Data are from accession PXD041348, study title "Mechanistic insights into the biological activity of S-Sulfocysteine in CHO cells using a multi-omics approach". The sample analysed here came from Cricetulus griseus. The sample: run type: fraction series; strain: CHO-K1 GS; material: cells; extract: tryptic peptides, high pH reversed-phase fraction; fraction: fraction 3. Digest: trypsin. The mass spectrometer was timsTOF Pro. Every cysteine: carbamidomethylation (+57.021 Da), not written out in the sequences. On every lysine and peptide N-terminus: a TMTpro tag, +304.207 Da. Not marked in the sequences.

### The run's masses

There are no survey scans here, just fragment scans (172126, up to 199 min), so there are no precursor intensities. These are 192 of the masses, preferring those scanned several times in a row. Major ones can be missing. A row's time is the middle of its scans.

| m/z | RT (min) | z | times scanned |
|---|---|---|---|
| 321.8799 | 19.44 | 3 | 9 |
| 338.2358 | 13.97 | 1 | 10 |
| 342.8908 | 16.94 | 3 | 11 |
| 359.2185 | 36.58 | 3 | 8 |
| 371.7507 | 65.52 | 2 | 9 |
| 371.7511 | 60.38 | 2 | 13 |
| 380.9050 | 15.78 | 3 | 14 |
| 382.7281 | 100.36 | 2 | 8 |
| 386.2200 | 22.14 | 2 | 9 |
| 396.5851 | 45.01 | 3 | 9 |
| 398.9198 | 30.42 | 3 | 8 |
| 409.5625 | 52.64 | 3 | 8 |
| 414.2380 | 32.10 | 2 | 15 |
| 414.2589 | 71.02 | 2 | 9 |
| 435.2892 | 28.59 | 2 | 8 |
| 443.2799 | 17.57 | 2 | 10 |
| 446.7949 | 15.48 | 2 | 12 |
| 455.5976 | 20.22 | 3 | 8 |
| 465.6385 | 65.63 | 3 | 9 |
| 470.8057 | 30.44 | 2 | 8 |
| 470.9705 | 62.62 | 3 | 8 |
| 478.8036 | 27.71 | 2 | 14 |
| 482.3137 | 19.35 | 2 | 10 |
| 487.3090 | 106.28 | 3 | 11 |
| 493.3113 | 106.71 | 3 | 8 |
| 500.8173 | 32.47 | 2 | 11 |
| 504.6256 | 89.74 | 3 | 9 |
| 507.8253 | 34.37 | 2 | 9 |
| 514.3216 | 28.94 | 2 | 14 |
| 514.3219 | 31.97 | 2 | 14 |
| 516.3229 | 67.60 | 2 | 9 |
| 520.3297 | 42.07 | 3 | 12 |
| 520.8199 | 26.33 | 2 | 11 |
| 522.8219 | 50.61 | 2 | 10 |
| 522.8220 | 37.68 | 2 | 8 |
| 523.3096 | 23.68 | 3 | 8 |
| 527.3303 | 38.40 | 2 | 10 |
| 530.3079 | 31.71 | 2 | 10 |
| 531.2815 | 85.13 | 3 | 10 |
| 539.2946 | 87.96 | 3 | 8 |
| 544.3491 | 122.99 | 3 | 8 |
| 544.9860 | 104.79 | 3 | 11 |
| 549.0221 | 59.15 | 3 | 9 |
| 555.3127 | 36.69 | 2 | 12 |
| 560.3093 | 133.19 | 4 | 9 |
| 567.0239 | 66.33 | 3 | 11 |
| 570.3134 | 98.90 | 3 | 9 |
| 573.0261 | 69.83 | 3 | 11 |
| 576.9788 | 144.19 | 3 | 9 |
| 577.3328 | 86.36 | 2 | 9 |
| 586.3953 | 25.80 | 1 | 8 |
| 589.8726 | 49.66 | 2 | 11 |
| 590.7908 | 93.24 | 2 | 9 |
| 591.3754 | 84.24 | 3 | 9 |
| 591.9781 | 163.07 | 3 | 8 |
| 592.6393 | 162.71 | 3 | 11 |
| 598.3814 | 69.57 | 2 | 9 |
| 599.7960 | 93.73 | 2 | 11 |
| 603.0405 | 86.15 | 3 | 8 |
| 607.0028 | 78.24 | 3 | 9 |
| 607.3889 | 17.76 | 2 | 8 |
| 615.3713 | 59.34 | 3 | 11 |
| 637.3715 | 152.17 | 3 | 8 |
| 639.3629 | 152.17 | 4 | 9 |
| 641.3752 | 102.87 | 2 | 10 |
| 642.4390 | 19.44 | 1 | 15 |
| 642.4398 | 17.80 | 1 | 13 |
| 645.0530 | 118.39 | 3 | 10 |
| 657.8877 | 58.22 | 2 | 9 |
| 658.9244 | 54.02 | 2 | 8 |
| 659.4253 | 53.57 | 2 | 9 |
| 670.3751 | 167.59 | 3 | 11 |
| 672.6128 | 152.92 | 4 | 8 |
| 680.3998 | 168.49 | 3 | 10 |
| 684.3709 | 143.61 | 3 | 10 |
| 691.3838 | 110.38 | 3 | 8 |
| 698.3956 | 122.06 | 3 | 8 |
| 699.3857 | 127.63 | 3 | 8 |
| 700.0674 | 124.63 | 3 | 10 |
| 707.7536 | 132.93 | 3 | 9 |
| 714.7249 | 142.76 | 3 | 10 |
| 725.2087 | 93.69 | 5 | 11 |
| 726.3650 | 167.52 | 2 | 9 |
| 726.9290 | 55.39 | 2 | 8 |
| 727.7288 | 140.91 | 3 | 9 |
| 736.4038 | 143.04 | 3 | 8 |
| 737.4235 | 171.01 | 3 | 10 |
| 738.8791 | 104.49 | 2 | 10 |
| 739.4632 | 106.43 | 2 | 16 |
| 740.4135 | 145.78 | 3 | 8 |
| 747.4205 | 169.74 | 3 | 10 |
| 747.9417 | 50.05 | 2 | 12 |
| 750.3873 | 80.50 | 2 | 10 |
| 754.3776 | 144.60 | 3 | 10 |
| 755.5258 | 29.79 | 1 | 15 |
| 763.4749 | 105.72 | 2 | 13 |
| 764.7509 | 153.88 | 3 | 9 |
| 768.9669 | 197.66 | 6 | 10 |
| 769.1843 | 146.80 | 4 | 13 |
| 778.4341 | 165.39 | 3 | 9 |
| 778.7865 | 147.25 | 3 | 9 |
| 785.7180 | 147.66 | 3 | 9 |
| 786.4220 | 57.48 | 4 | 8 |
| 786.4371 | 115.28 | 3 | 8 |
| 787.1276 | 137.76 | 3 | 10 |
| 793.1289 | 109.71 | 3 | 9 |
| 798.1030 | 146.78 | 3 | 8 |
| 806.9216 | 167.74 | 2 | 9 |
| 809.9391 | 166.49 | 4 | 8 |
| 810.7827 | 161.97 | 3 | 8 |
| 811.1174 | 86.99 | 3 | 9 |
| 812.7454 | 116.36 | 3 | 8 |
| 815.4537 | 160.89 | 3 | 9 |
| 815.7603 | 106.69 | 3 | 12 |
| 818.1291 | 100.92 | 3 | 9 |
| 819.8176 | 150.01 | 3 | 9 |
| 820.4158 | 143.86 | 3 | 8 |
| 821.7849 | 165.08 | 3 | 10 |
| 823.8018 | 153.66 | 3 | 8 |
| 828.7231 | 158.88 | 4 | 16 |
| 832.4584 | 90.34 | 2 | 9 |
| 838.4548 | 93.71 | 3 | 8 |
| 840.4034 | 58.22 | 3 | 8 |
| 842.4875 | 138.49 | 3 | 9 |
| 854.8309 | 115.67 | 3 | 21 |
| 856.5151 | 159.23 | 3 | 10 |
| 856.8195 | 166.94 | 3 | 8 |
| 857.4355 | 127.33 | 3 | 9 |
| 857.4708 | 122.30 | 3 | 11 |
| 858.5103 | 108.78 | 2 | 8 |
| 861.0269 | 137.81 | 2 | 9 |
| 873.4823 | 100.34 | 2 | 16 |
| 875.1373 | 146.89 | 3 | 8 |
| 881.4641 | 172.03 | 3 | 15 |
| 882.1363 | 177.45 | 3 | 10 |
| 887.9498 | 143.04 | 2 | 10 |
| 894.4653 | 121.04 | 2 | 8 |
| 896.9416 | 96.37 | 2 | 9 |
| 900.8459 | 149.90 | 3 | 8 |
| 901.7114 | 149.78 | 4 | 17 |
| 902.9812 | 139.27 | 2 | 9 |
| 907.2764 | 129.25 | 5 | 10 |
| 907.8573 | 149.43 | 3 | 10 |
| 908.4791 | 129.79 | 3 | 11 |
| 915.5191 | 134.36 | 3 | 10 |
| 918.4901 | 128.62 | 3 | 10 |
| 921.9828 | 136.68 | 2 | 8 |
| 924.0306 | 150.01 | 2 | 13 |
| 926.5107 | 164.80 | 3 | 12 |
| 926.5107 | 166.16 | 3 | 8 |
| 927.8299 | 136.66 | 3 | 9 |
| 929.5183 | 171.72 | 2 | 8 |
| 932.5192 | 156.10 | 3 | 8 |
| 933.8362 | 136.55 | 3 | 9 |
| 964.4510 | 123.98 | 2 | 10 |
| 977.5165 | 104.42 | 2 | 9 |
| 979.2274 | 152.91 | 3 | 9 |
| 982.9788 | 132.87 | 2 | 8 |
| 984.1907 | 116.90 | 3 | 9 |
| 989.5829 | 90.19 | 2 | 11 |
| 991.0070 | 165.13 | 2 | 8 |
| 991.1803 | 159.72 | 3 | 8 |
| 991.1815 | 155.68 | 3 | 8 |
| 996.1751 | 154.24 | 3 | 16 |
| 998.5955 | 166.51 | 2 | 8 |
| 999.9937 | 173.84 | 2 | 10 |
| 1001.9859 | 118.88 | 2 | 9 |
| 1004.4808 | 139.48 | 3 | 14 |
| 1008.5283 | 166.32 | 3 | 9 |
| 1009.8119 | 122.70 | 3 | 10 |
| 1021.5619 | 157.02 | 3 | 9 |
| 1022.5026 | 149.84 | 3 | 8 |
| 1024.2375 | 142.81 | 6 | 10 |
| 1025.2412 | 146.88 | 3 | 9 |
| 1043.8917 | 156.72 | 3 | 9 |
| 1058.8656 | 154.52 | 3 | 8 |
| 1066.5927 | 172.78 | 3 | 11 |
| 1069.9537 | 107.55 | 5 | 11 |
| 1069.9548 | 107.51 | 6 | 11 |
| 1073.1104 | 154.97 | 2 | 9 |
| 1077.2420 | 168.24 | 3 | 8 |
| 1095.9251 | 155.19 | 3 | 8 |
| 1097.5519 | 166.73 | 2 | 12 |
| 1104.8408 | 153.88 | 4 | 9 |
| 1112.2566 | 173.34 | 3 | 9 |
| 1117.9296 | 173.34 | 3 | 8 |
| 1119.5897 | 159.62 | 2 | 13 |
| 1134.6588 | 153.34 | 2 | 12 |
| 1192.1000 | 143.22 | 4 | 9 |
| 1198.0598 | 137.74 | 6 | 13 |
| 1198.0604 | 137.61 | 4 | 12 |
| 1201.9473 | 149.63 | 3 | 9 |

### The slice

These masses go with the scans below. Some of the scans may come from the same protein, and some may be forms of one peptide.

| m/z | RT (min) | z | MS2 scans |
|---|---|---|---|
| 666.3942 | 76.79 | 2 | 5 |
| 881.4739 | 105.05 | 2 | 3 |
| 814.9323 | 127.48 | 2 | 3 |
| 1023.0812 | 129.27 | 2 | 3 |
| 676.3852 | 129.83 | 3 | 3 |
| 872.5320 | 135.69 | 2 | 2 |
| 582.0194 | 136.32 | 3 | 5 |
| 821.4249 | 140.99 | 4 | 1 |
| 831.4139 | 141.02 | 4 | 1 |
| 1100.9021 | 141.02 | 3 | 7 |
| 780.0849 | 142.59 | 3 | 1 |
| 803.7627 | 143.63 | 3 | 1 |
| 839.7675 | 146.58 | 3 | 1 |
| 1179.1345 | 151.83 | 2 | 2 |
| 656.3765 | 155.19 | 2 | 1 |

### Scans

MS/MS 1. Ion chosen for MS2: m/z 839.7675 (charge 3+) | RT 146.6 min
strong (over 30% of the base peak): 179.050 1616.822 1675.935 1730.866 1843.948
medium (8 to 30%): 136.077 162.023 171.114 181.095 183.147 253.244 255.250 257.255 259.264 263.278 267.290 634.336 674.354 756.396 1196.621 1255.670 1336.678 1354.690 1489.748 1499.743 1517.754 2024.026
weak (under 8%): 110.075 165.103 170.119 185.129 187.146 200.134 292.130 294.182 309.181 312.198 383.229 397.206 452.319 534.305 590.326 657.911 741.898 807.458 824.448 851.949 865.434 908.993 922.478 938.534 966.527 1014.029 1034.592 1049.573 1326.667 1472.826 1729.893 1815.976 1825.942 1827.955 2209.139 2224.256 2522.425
Peaks accounted for: y1 +C at 179.050, y2 +L at 292.130, y6 at 674.354, b4 at 756.396, b6 +PL at 966.527, b8 +TE at 1196.621, b9++ +A at 634.336, b10 +S at 1354.690, b11 +Y at 1517.754, b12 +V at 1616.822, b13 +N at 1730.866, b14 +L at 1843.948, b14++ at 922.478, b7-H2O at 1049.573, b10-H2O at 1336.678, b11-H2O at 1499.743, b14-H2O at 1825.942, b16-H2O at 2024.026, b18-NH3 at 2209.139, a6 at 938.534, int. IA at 185.129, int. PTIA at 383.229, imm. Y at 136.077
Top candidate: ADHQPLTEASYVNLPTIALC
ID confidence: confident, 99%
Protein: Small ribosomal subunit protein uS2 (Rpsa, P38982)

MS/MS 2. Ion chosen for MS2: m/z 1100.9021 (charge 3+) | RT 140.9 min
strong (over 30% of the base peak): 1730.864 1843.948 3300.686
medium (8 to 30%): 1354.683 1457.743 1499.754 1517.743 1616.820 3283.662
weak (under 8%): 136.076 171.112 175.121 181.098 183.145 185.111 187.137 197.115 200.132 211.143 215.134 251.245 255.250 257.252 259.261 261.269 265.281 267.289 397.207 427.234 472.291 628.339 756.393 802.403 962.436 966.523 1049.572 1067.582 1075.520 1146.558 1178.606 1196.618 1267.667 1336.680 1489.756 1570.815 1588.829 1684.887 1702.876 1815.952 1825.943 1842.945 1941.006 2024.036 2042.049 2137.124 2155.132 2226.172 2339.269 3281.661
Compared with scan 1, this peptide measures about 783.40 Da heavier. Recurring here: scan 1's b4, b6, b8, b10, b11, b12, b13 and b14. Moved by the same mass: that scan's y1 to 962.436 (y8 here), y2 to 1075.520 (y9 here), y6 to 1457.743 (y13 here).
Peaks accounted for: y1 +R at 175.121, y4 +SPL at 472.291, y7 +NTD at 802.403, y8 +C at 962.436, y9 +L at 1075.520, y10 +A at 1146.558, y13 +PTI at 1457.743, y14 +L at 1570.815, y15 +N at 1684.887, b3 +ADH at 628.339, b4 +Q at 756.393, b5++ +P at 427.234, b6 +L at 966.523, b7 +T at 1067.582, b8 +E at 1196.618, b9 +A at 1267.667, b10 +S at 1354.683, b11 +Y at 1517.743, b12 +V at 1616.820, b13 +N at 1730.864, b14 +L at 1843.948, b15 +P at 1941.006, b16 +T at 2042.049, b17 +I at 2155.132, b18 +A at 2226.172, b19 +L at 2339.269, b7-H2O at 1049.572, b8-H2O at 1178.606, b10-H2O at 1336.680, b11-H2O at 1499.754, b14-H2O at 1825.943, b16-H2O at 2024.036, b17-H2O at 2137.124, a11 at 1489.756, a12 at 1588.829, a13 at 1702.876, a14 at 1815.952, prec at 3300.686, int. PL at 211.143, imm. Y at 136.076
Top candidate: ADHQPLTEASYVNLPTIALCNTDSPLR
ID confidence: confident, 99%
Protein: Small ribosomal subunit protein uS2 (Rpsa, P38982)

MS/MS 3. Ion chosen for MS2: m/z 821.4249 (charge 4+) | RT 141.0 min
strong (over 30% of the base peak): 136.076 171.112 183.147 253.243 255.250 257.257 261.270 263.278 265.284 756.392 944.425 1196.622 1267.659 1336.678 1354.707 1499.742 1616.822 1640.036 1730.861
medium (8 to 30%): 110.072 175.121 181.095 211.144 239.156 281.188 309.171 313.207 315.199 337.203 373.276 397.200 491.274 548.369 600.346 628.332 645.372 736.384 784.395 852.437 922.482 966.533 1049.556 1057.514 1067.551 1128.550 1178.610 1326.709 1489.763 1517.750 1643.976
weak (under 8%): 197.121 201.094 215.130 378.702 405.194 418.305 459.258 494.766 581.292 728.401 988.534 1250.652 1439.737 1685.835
Peaks accounted for: y1 +R at 175.121, y7 at 784.395, y8 +C at 944.425, y9 +L at 1057.514, y10 +A at 1128.550, y13 +PTI at 1439.737, b2 +AD at 491.274, b3 +H at 628.332, b4 +Q at 756.392, b4++ at 378.702, b6 +PL at 966.533, b8 +TE at 1196.622, b9 +A at 1267.659, b10 +S at 1354.707, b11 +Y at 1517.750, b12 +V at 1616.822, b13 +N at 1730.861, b14++ +L at 922.482, b7-H2O at 1049.556, b8-H2O at 1178.610, b9-NH3 at 1250.652, b10-H2O at 1336.678, b11-H2O at 1499.742, a3 at 600.346, a4 at 728.401, a11 at 1489.763, int. PL at 211.144, imm. H at 110.072, imm. Y at 136.076
Top candidate: ADHQPLTEASYVNLPTIALCNT[-18.0106]DSPLR
ID confidence: possible, 40%
Also possible: ADHQPLTEASYVNLPTIALCNTDS[-18.0106]PLR (unlikely, 25%); ADHQPLTEASYVNLPTIALCNTD[-18.0106]SPLR (unlikely, 20%)
Localization is not certain.
Protein: Small ribosomal subunit protein uS2 (Rpsa, P38982)

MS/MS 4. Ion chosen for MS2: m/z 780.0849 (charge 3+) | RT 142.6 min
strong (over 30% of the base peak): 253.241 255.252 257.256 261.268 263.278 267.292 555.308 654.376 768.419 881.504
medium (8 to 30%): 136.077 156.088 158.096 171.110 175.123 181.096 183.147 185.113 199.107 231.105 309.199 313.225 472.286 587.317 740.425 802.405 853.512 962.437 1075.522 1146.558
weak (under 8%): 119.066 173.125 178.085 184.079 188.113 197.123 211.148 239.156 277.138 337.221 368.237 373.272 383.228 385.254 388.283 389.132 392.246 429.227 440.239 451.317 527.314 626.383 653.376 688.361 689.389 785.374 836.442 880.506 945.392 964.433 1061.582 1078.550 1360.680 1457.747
Against scan 2, the neutral mass is about 962.45 Da lighter. The peaks in common include that scan's y4, y7, y8, y9, y10 and y13. Shifted by that mass: scan 2's b12 to 654.376 (b3 here), b13 to 768.419 (b4 here), b14 to 881.504 (b5 here).
Peaks accounted for: y3 +PLR at 385.254, y4 +S at 472.286, y5 +D at 587.317, y6 +T at 688.361, y7 +N at 802.405, y8 +C at 962.437, y9 +L at 1075.522, y10 +A at 1146.558, y12 +TI at 1360.680, y13 +P at 1457.747, b1 +S at 392.246, b2 +Y at 555.308, b3 +V at 654.376, b4 +N at 768.419, b5 +L at 881.504, y7-NH3 at 785.374, b7-H2O at 1061.582, a2 at 527.314, a3 at 626.383, a4 at 740.425, a5 at 853.512, int. PT-H2O at 181.096, int. PT at 199.107, int. PTIA at 383.228, imm. Y at 136.077
Top candidate: SYVNLPTIALCNTDSPLR
ID confidence: confident, 99%
Protein: Small ribosomal subunit protein uS2 (Rpsa, P38982)

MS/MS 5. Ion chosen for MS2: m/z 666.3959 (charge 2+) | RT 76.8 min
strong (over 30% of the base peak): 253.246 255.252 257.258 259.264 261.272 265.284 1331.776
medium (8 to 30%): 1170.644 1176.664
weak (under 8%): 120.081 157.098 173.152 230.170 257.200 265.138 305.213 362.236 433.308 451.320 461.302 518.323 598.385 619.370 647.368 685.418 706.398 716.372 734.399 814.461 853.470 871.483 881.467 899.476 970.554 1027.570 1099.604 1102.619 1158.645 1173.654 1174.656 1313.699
Peaks accounted for: y1 +K at 451.320, y2 +F at 598.385, y3 +S at 685.418, y4 +E at 814.461, y5 +G at 871.483, y6 +V at 970.554, b1 +G at 362.236, b2 +V at 461.302, b3 +G at 518.323, b4 +E at 647.368, b5 +S at 734.399, b6 +F at 881.467, y5-H2O at 853.470, a2 at 433.308, a4 at 619.370, prec at 1331.776, imm. F at 120.081, tag ion at 305.213
Top candidate: GVGESFK
ID confidence: probable, 90%
Protein: a variant or close relative of Hypoxia up-regulated protein 1 (HYOU1, Q60432)

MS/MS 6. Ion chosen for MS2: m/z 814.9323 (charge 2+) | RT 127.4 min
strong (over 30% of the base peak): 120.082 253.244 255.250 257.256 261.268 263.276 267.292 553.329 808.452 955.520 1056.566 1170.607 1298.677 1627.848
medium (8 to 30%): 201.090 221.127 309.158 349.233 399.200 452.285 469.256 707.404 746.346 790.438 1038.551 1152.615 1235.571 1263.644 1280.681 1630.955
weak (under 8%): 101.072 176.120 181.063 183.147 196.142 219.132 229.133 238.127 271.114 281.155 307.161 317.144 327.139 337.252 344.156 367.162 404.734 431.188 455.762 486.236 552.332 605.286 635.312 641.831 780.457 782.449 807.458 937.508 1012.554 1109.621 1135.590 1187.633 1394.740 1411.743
Peaks accounted for: b1 +F at 452.285, b2 +T at 553.329, b4 +PG at 707.404, b5 +T at 808.452, b6 +F at 955.520, b7 +T at 1056.566, b8 +N at 1170.607, b9 +Q at 1298.677, b10 +I at 1411.743, y2-NH3 at 201.090, b5-H2O at 790.438, b6-H2O at 937.508, b7-H2O at 1038.551, b10-NH3 at 1394.740, a5 at 780.457, int. TNQ at 344.156, imm. Q at 101.072, imm. F at 120.082
Top candidate: FTPGTFTNQIQA
ID confidence: confident, 99%
Protein: Small ribosomal subunit protein uS2 (Rpsa, P38982)

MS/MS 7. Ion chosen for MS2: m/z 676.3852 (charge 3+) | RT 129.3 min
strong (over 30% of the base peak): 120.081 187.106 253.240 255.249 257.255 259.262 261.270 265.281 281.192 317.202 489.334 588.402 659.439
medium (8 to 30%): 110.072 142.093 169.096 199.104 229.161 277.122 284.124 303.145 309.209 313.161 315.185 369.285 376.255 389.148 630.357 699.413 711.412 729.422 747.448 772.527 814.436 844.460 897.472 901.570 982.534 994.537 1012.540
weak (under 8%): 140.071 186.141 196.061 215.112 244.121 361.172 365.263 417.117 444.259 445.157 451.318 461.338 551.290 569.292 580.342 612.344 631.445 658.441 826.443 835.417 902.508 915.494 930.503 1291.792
Peaks accounted for: y4 at 444.259, y6 +SV at 630.357, y7 +V at 729.422, y8 +D at 844.460, y9 +A at 915.494, y10 +P at 1012.540, y16++ at 826.443, b1 +A at 376.255, b2 +I at 489.334, b3 +V at 588.402, b4 +A at 659.439, b5 +I at 772.527, b6 +E at 901.570, y3-H2O at 313.161, y6-H2O at 612.344, y7-H2O at 711.412, y9-H2O at 897.472, y10-H2O at 994.537, a2 at 461.338, a4 at 631.445, int. PAD at 284.124, int. PADVSV at 569.292
Top candidate: AIVAIENPADVSVIS[-18.0106]SR
ID confidence: possible, 40%
Also possible: AIVAIENPADVSVISS[-18.0106]R (possible, 40%)
Localization is not certain.
Protein: Small ribosomal subunit protein uS2 (Rpsa, P38982)

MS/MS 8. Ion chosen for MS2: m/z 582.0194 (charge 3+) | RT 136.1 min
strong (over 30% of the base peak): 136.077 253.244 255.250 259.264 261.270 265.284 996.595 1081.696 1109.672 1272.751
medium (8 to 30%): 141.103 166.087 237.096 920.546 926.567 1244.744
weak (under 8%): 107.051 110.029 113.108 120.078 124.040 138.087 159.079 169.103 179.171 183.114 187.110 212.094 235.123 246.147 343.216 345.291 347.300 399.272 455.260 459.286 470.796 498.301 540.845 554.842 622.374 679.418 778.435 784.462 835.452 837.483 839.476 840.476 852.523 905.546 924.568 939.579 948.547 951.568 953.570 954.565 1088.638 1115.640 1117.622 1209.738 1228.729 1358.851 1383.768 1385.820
Peaks accounted for: y2 +NL at 246.147, b3 +KSD at 939.579, b4 +G at 996.595, b5 +I at 1109.672, b6 +Y at 1272.751, b7 +I at 1385.820, a6 at 1244.744, imm. Y at 136.077
Top candidate: KSDGIYIINL
ID confidence: probable, 95%
Protein: Small ribosomal subunit protein uS2 (Rpsa, P38982)

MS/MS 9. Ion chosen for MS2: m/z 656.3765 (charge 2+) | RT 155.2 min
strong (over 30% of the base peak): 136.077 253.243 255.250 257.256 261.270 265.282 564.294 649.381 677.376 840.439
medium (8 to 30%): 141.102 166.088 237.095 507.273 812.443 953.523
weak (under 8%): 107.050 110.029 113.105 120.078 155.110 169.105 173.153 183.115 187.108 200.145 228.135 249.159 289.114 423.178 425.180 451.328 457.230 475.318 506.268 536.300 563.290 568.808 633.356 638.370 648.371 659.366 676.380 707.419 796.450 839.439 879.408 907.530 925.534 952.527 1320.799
Compared with scan 8, this peptide measures about 432.30 Da lighter. Moved by the same mass: scan 8's b3 to 507.273 (b2 here), b4 to 564.294 (b3 here), b5 to 677.376 (b4 here), b6 to 840.439 (b5 here), b7 to 953.523 (b6 here).
Peaks accounted for: b2 +SD at 507.273, b3 +G at 564.294, b4 +I at 677.376, b5 +Y at 840.439, b6 +I at 953.523, y2-H2O at 228.135, b4-H2O at 659.366, a3 at 536.300, a4 at 649.381, a5 at 812.443, a6 at 925.534, imm. Y at 136.077
Top candidate: SDGIYIINL
ID confidence: probable, 95%
Protein: Small ribosomal subunit protein uS2 (Rpsa, P38982)

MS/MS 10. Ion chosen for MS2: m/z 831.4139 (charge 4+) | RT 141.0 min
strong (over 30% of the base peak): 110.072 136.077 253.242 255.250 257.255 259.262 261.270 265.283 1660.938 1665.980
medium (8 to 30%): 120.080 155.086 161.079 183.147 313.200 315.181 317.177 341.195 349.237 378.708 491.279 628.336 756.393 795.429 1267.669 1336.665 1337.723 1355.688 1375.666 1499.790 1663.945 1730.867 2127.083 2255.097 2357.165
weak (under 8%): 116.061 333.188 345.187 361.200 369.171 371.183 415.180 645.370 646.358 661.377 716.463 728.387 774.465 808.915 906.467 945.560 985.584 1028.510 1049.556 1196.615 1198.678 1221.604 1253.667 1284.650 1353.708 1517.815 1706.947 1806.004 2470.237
Peaks accounted for: y18++ at 1028.510, y19 +A at 2127.083, y21 +TE at 2357.165, y22 +L at 2470.237, b2 +AD at 491.279, b3 +H at 628.336, b4 +Q at 756.393, b4++ at 378.708, b8 at 1196.615, b9 +A at 1267.669, b12++ +SYV at 808.915, b13 +N at 1730.867, b7-H2O at 1049.556, b10-H2O at 1336.665, imm. H at 110.072, imm. Y at 136.077
Top candidate: ADHQPLTEASYVNLPTIALCNTDSPLR + a sodium ion in place of a proton (+21.982 Da) (site open)
ID confidence: possible, 40%
Protein: Small ribosomal subunit protein uS2 (Rpsa, P38982), if the peptide is right

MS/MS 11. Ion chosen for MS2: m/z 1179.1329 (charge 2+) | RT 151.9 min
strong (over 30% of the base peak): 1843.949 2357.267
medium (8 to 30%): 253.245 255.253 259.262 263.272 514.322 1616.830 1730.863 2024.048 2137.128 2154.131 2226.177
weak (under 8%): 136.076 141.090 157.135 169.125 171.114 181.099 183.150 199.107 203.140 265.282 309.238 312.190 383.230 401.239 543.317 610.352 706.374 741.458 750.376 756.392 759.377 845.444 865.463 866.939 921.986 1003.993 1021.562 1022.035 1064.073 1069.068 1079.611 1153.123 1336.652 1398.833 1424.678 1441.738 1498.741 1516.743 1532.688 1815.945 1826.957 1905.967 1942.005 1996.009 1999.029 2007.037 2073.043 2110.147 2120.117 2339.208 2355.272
Against scan 1, this peptide measures about 160.03 Da lighter. Shared peaks include scan 1's b4, b12, b13 and b14. Shifted by that mass: that scan's y6 to 514.322 (y5 here).
Peaks accounted for: y2 +AL at 203.140, y5 +PTI at 514.322, y7 +NL at 741.458, b4 at 756.392, b11++ at 759.377, b12 +V at 1616.830, b13 +N at 1730.863, b14 +L at 1843.949, b18 at 2226.177, b11-H2O++ at 750.376, b14-NH3 at 1826.957, b16-H2O at 2024.048, b17-H2O at 2137.128, b17-H2O++ at 1069.068, a14 at 1815.945, prec at 2357.267, int. PT-CO at 171.114, int. PT-H2O at 181.099, int. PT at 199.107, int. PLT at 312.190, int. PTIA at 383.230, imm. Y at 136.076
Top candidate: ADHQPLTEASYVNLPTIAL
ID confidence: likely, 70%
Protein: Small ribosomal subunit protein uS2 (Rpsa, P38982), if the peptide is right

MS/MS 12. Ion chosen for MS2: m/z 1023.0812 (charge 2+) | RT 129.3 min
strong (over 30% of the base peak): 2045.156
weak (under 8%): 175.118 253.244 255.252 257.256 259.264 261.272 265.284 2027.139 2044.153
Peaks accounted for: y1 +R at 175.118, prec at 2045.156
Top candidate: AIVAIENPADVSVISSR
ID confidence: possible, 60%
Protein: Small ribosomal subunit protein uS2 (Rpsa, P38982), if the peptide is right

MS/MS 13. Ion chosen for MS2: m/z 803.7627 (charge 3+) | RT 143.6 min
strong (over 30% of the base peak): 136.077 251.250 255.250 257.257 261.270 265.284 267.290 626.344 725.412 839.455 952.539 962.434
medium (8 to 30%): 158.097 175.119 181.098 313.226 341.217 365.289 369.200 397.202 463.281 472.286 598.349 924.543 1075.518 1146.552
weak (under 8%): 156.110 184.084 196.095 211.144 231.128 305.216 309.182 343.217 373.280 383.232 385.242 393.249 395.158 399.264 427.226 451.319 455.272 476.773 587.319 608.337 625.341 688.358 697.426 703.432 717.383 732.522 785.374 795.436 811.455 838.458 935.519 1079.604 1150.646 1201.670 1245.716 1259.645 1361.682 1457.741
Compared with scan 4, the neutral mass is about 71.03 Da heavier. Recurring here: scan 4's y4, y5, y6, y8, y9, y10 and y13. Moved by the same mass: scan 4's b1 to 463.281 (b2 here), b2 to 626.344 (b3 here), b3 to 725.412 (b4 here), b4 to 839.455 (b5 here), b5 to 952.539 (b6 here).
Peaks accounted for: y1 +R at 175.119, y4 +SPL at 472.286, y5 +D at 587.319, y6 +T at 688.358, y8 +CN at 962.434, y9 +L at 1075.518, y10 +A at 1146.552, y11 +I at 1259.645, y13 +PT at 1457.741, b2 +AS at 463.281, b3 +Y at 626.344, b4 +V at 725.412, b5 +N at 839.455, b6 +L at 952.539, b8 +PT at 1150.646, y7-NH3 at 785.374, b3-H2O at 608.337, b6-NH3 at 935.519, b9-H2O at 1245.716, a3 at 598.349, a5 at 811.455, a6 at 924.543, int. LP at 211.144, imm. Y at 136.077, tag ion at 305.216
Top candidate: ASYVNLPTIALCNTDSPLR
ID confidence: confident, 99%
Protein: Small ribosomal subunit protein uS2 (Rpsa, P38982)

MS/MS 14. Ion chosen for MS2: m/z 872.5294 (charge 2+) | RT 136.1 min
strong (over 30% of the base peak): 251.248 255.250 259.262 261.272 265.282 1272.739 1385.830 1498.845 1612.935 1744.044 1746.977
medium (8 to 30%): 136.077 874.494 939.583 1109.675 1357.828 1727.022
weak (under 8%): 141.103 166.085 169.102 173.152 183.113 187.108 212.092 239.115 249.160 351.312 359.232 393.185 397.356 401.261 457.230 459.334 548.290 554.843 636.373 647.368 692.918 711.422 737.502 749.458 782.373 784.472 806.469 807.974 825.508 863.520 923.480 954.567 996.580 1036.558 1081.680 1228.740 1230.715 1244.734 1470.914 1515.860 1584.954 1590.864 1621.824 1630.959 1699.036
The same neutral mass as scan 8, at another charge and at about the same time. Shared peaks include scan 8's b3, b4, b5, b6 and b7.
Peaks accounted for: y3 +INL at 359.232, b1 +K at 737.502, b3 +SD at 939.583, b4 +G at 996.580, b5 +I at 1109.675, b6 +Y at 1272.739, b7 +I at 1385.830, b9 +IN at 1612.935, a5 at 1081.680, a7 at 1357.828, a9 at 1584.954, prec-H2O++ at 863.520, prec at 1744.044, imm. Y at 136.077
Top candidate: KSDGIYIINL
ID confidence: confident, 98%
Protein: Small ribosomal subunit protein uS2 (Rpsa, P38982)

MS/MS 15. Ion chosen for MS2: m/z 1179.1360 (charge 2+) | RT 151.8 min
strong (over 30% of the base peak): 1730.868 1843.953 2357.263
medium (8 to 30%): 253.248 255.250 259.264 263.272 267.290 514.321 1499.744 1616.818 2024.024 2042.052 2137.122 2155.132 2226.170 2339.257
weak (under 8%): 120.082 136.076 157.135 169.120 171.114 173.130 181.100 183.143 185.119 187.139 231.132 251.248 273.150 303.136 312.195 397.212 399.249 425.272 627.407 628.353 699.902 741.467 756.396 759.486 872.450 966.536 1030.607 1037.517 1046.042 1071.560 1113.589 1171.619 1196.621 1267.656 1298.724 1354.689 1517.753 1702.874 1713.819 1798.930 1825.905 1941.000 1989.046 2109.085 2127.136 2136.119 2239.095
Against scan 1, this peptide measures about 160.02 Da lighter. The peaks in common include scan 1's b4, b6, b8, b10, b11, b12, b13 and b14. Moved by the same mass: that scan's y6 to 514.321 (y5 here).
Peaks accounted for: y5 at 514.321, y6 +L at 627.407, b4 at 756.396, b6 +PL at 966.536, b8 +TE at 1196.621, b9 +A at 1267.656, b10 +S at 1354.689, b11 +Y at 1517.753, b12 +V at 1616.818, b13 +N at 1730.868, b14 +L at 1843.953, b15 +P at 1941.000, b16 +T at 2042.052, b17 +I at 2155.132, b18 +A at 2226.170, b18++ at 1113.589, b11-H2O at 1499.744, b16-H2O at 2024.024, b17-H2O at 2137.122, a13 at 1702.874, a17 at 2127.136, prec at 2357.263, int. LPTI at 425.272, imm. Y at 136.076
Top candidate: ADHQPLTEASYVNLPTIAL
ID confidence: confident, 99%
Protein: Small ribosomal subunit protein uS2 (Rpsa, P38982)

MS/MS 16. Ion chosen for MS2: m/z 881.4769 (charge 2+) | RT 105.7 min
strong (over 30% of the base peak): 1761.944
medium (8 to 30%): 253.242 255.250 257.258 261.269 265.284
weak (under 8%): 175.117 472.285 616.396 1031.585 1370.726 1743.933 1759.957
Relative to scan 2, this peptide measures about 1538.75 Da lighter. Shared peaks include scan 2's y1 and y4. Moved by the same mass: that scan's b17 to 616.396 (b3 here).
Peaks accounted for: y1 +R at 175.117, y4 +SPL at 472.285, b3 +PTI at 616.396, prec at 1761.944
Top candidate: PTIALCNTDSPLR
ID confidence: probable, 90%
Protein: Small ribosomal subunit protein uS2 (Rpsa, P38982)

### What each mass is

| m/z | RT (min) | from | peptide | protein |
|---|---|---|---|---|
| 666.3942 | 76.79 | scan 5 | GVGESFK | a variant or close relative of HYOU1 |
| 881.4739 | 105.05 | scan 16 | PTIALCNTDSPLR | Rpsa |
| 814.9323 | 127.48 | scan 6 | FTPGTFTNQIQA | Rpsa |
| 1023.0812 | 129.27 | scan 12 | AIVAIENPADVSVISSR (uncertain) | Rpsa, if the peptide is right |
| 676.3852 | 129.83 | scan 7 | AIVAIENPADVSVIS[-18.0106]SR (site uncertain) | Rpsa |
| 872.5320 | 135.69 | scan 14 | KSDGIYIINL | Rpsa |
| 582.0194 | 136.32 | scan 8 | KSDGIYIINL | Rpsa |
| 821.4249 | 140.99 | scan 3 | ADHQPLTEASYVNLPTIALCNT[-18.0106]DSPLR (site uncertain) | Rpsa |
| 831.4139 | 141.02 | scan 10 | ADHQPLTEASYVNLPTIALCNTDSPLR with a sodium ion in place of a proton (+21.982 Da) (unlocalised) (only a guess) | Rpsa, if the peptide is right |
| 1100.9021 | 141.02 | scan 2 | ADHQPLTEASYVNLPTIALCNTDSPLR | Rpsa |
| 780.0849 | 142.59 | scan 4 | SYVNLPTIALCNTDSPLR | Rpsa |
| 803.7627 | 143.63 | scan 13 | ASYVNLPTIALCNTDSPLR | Rpsa |
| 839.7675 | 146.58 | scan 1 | ADHQPLTEASYVNLPTIALC | Rpsa |
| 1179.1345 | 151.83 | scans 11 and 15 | ADHQPLTEASYVNLPTIAL | Rpsa |
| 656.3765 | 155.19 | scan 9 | SDGIYIINL | Rpsa |

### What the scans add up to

- Scans 1, 2, 3, 4, 6, 7, 8, 9, 13, 14, 15 and 16: 10 peptides of Small ribosomal subunit protein uS2 (Rpsa, P38982). These scans cover residues 42-51, 64-80, 103-114 and 129-155 of its 295 residues. Scans 10, 11 and 12 may belong here too.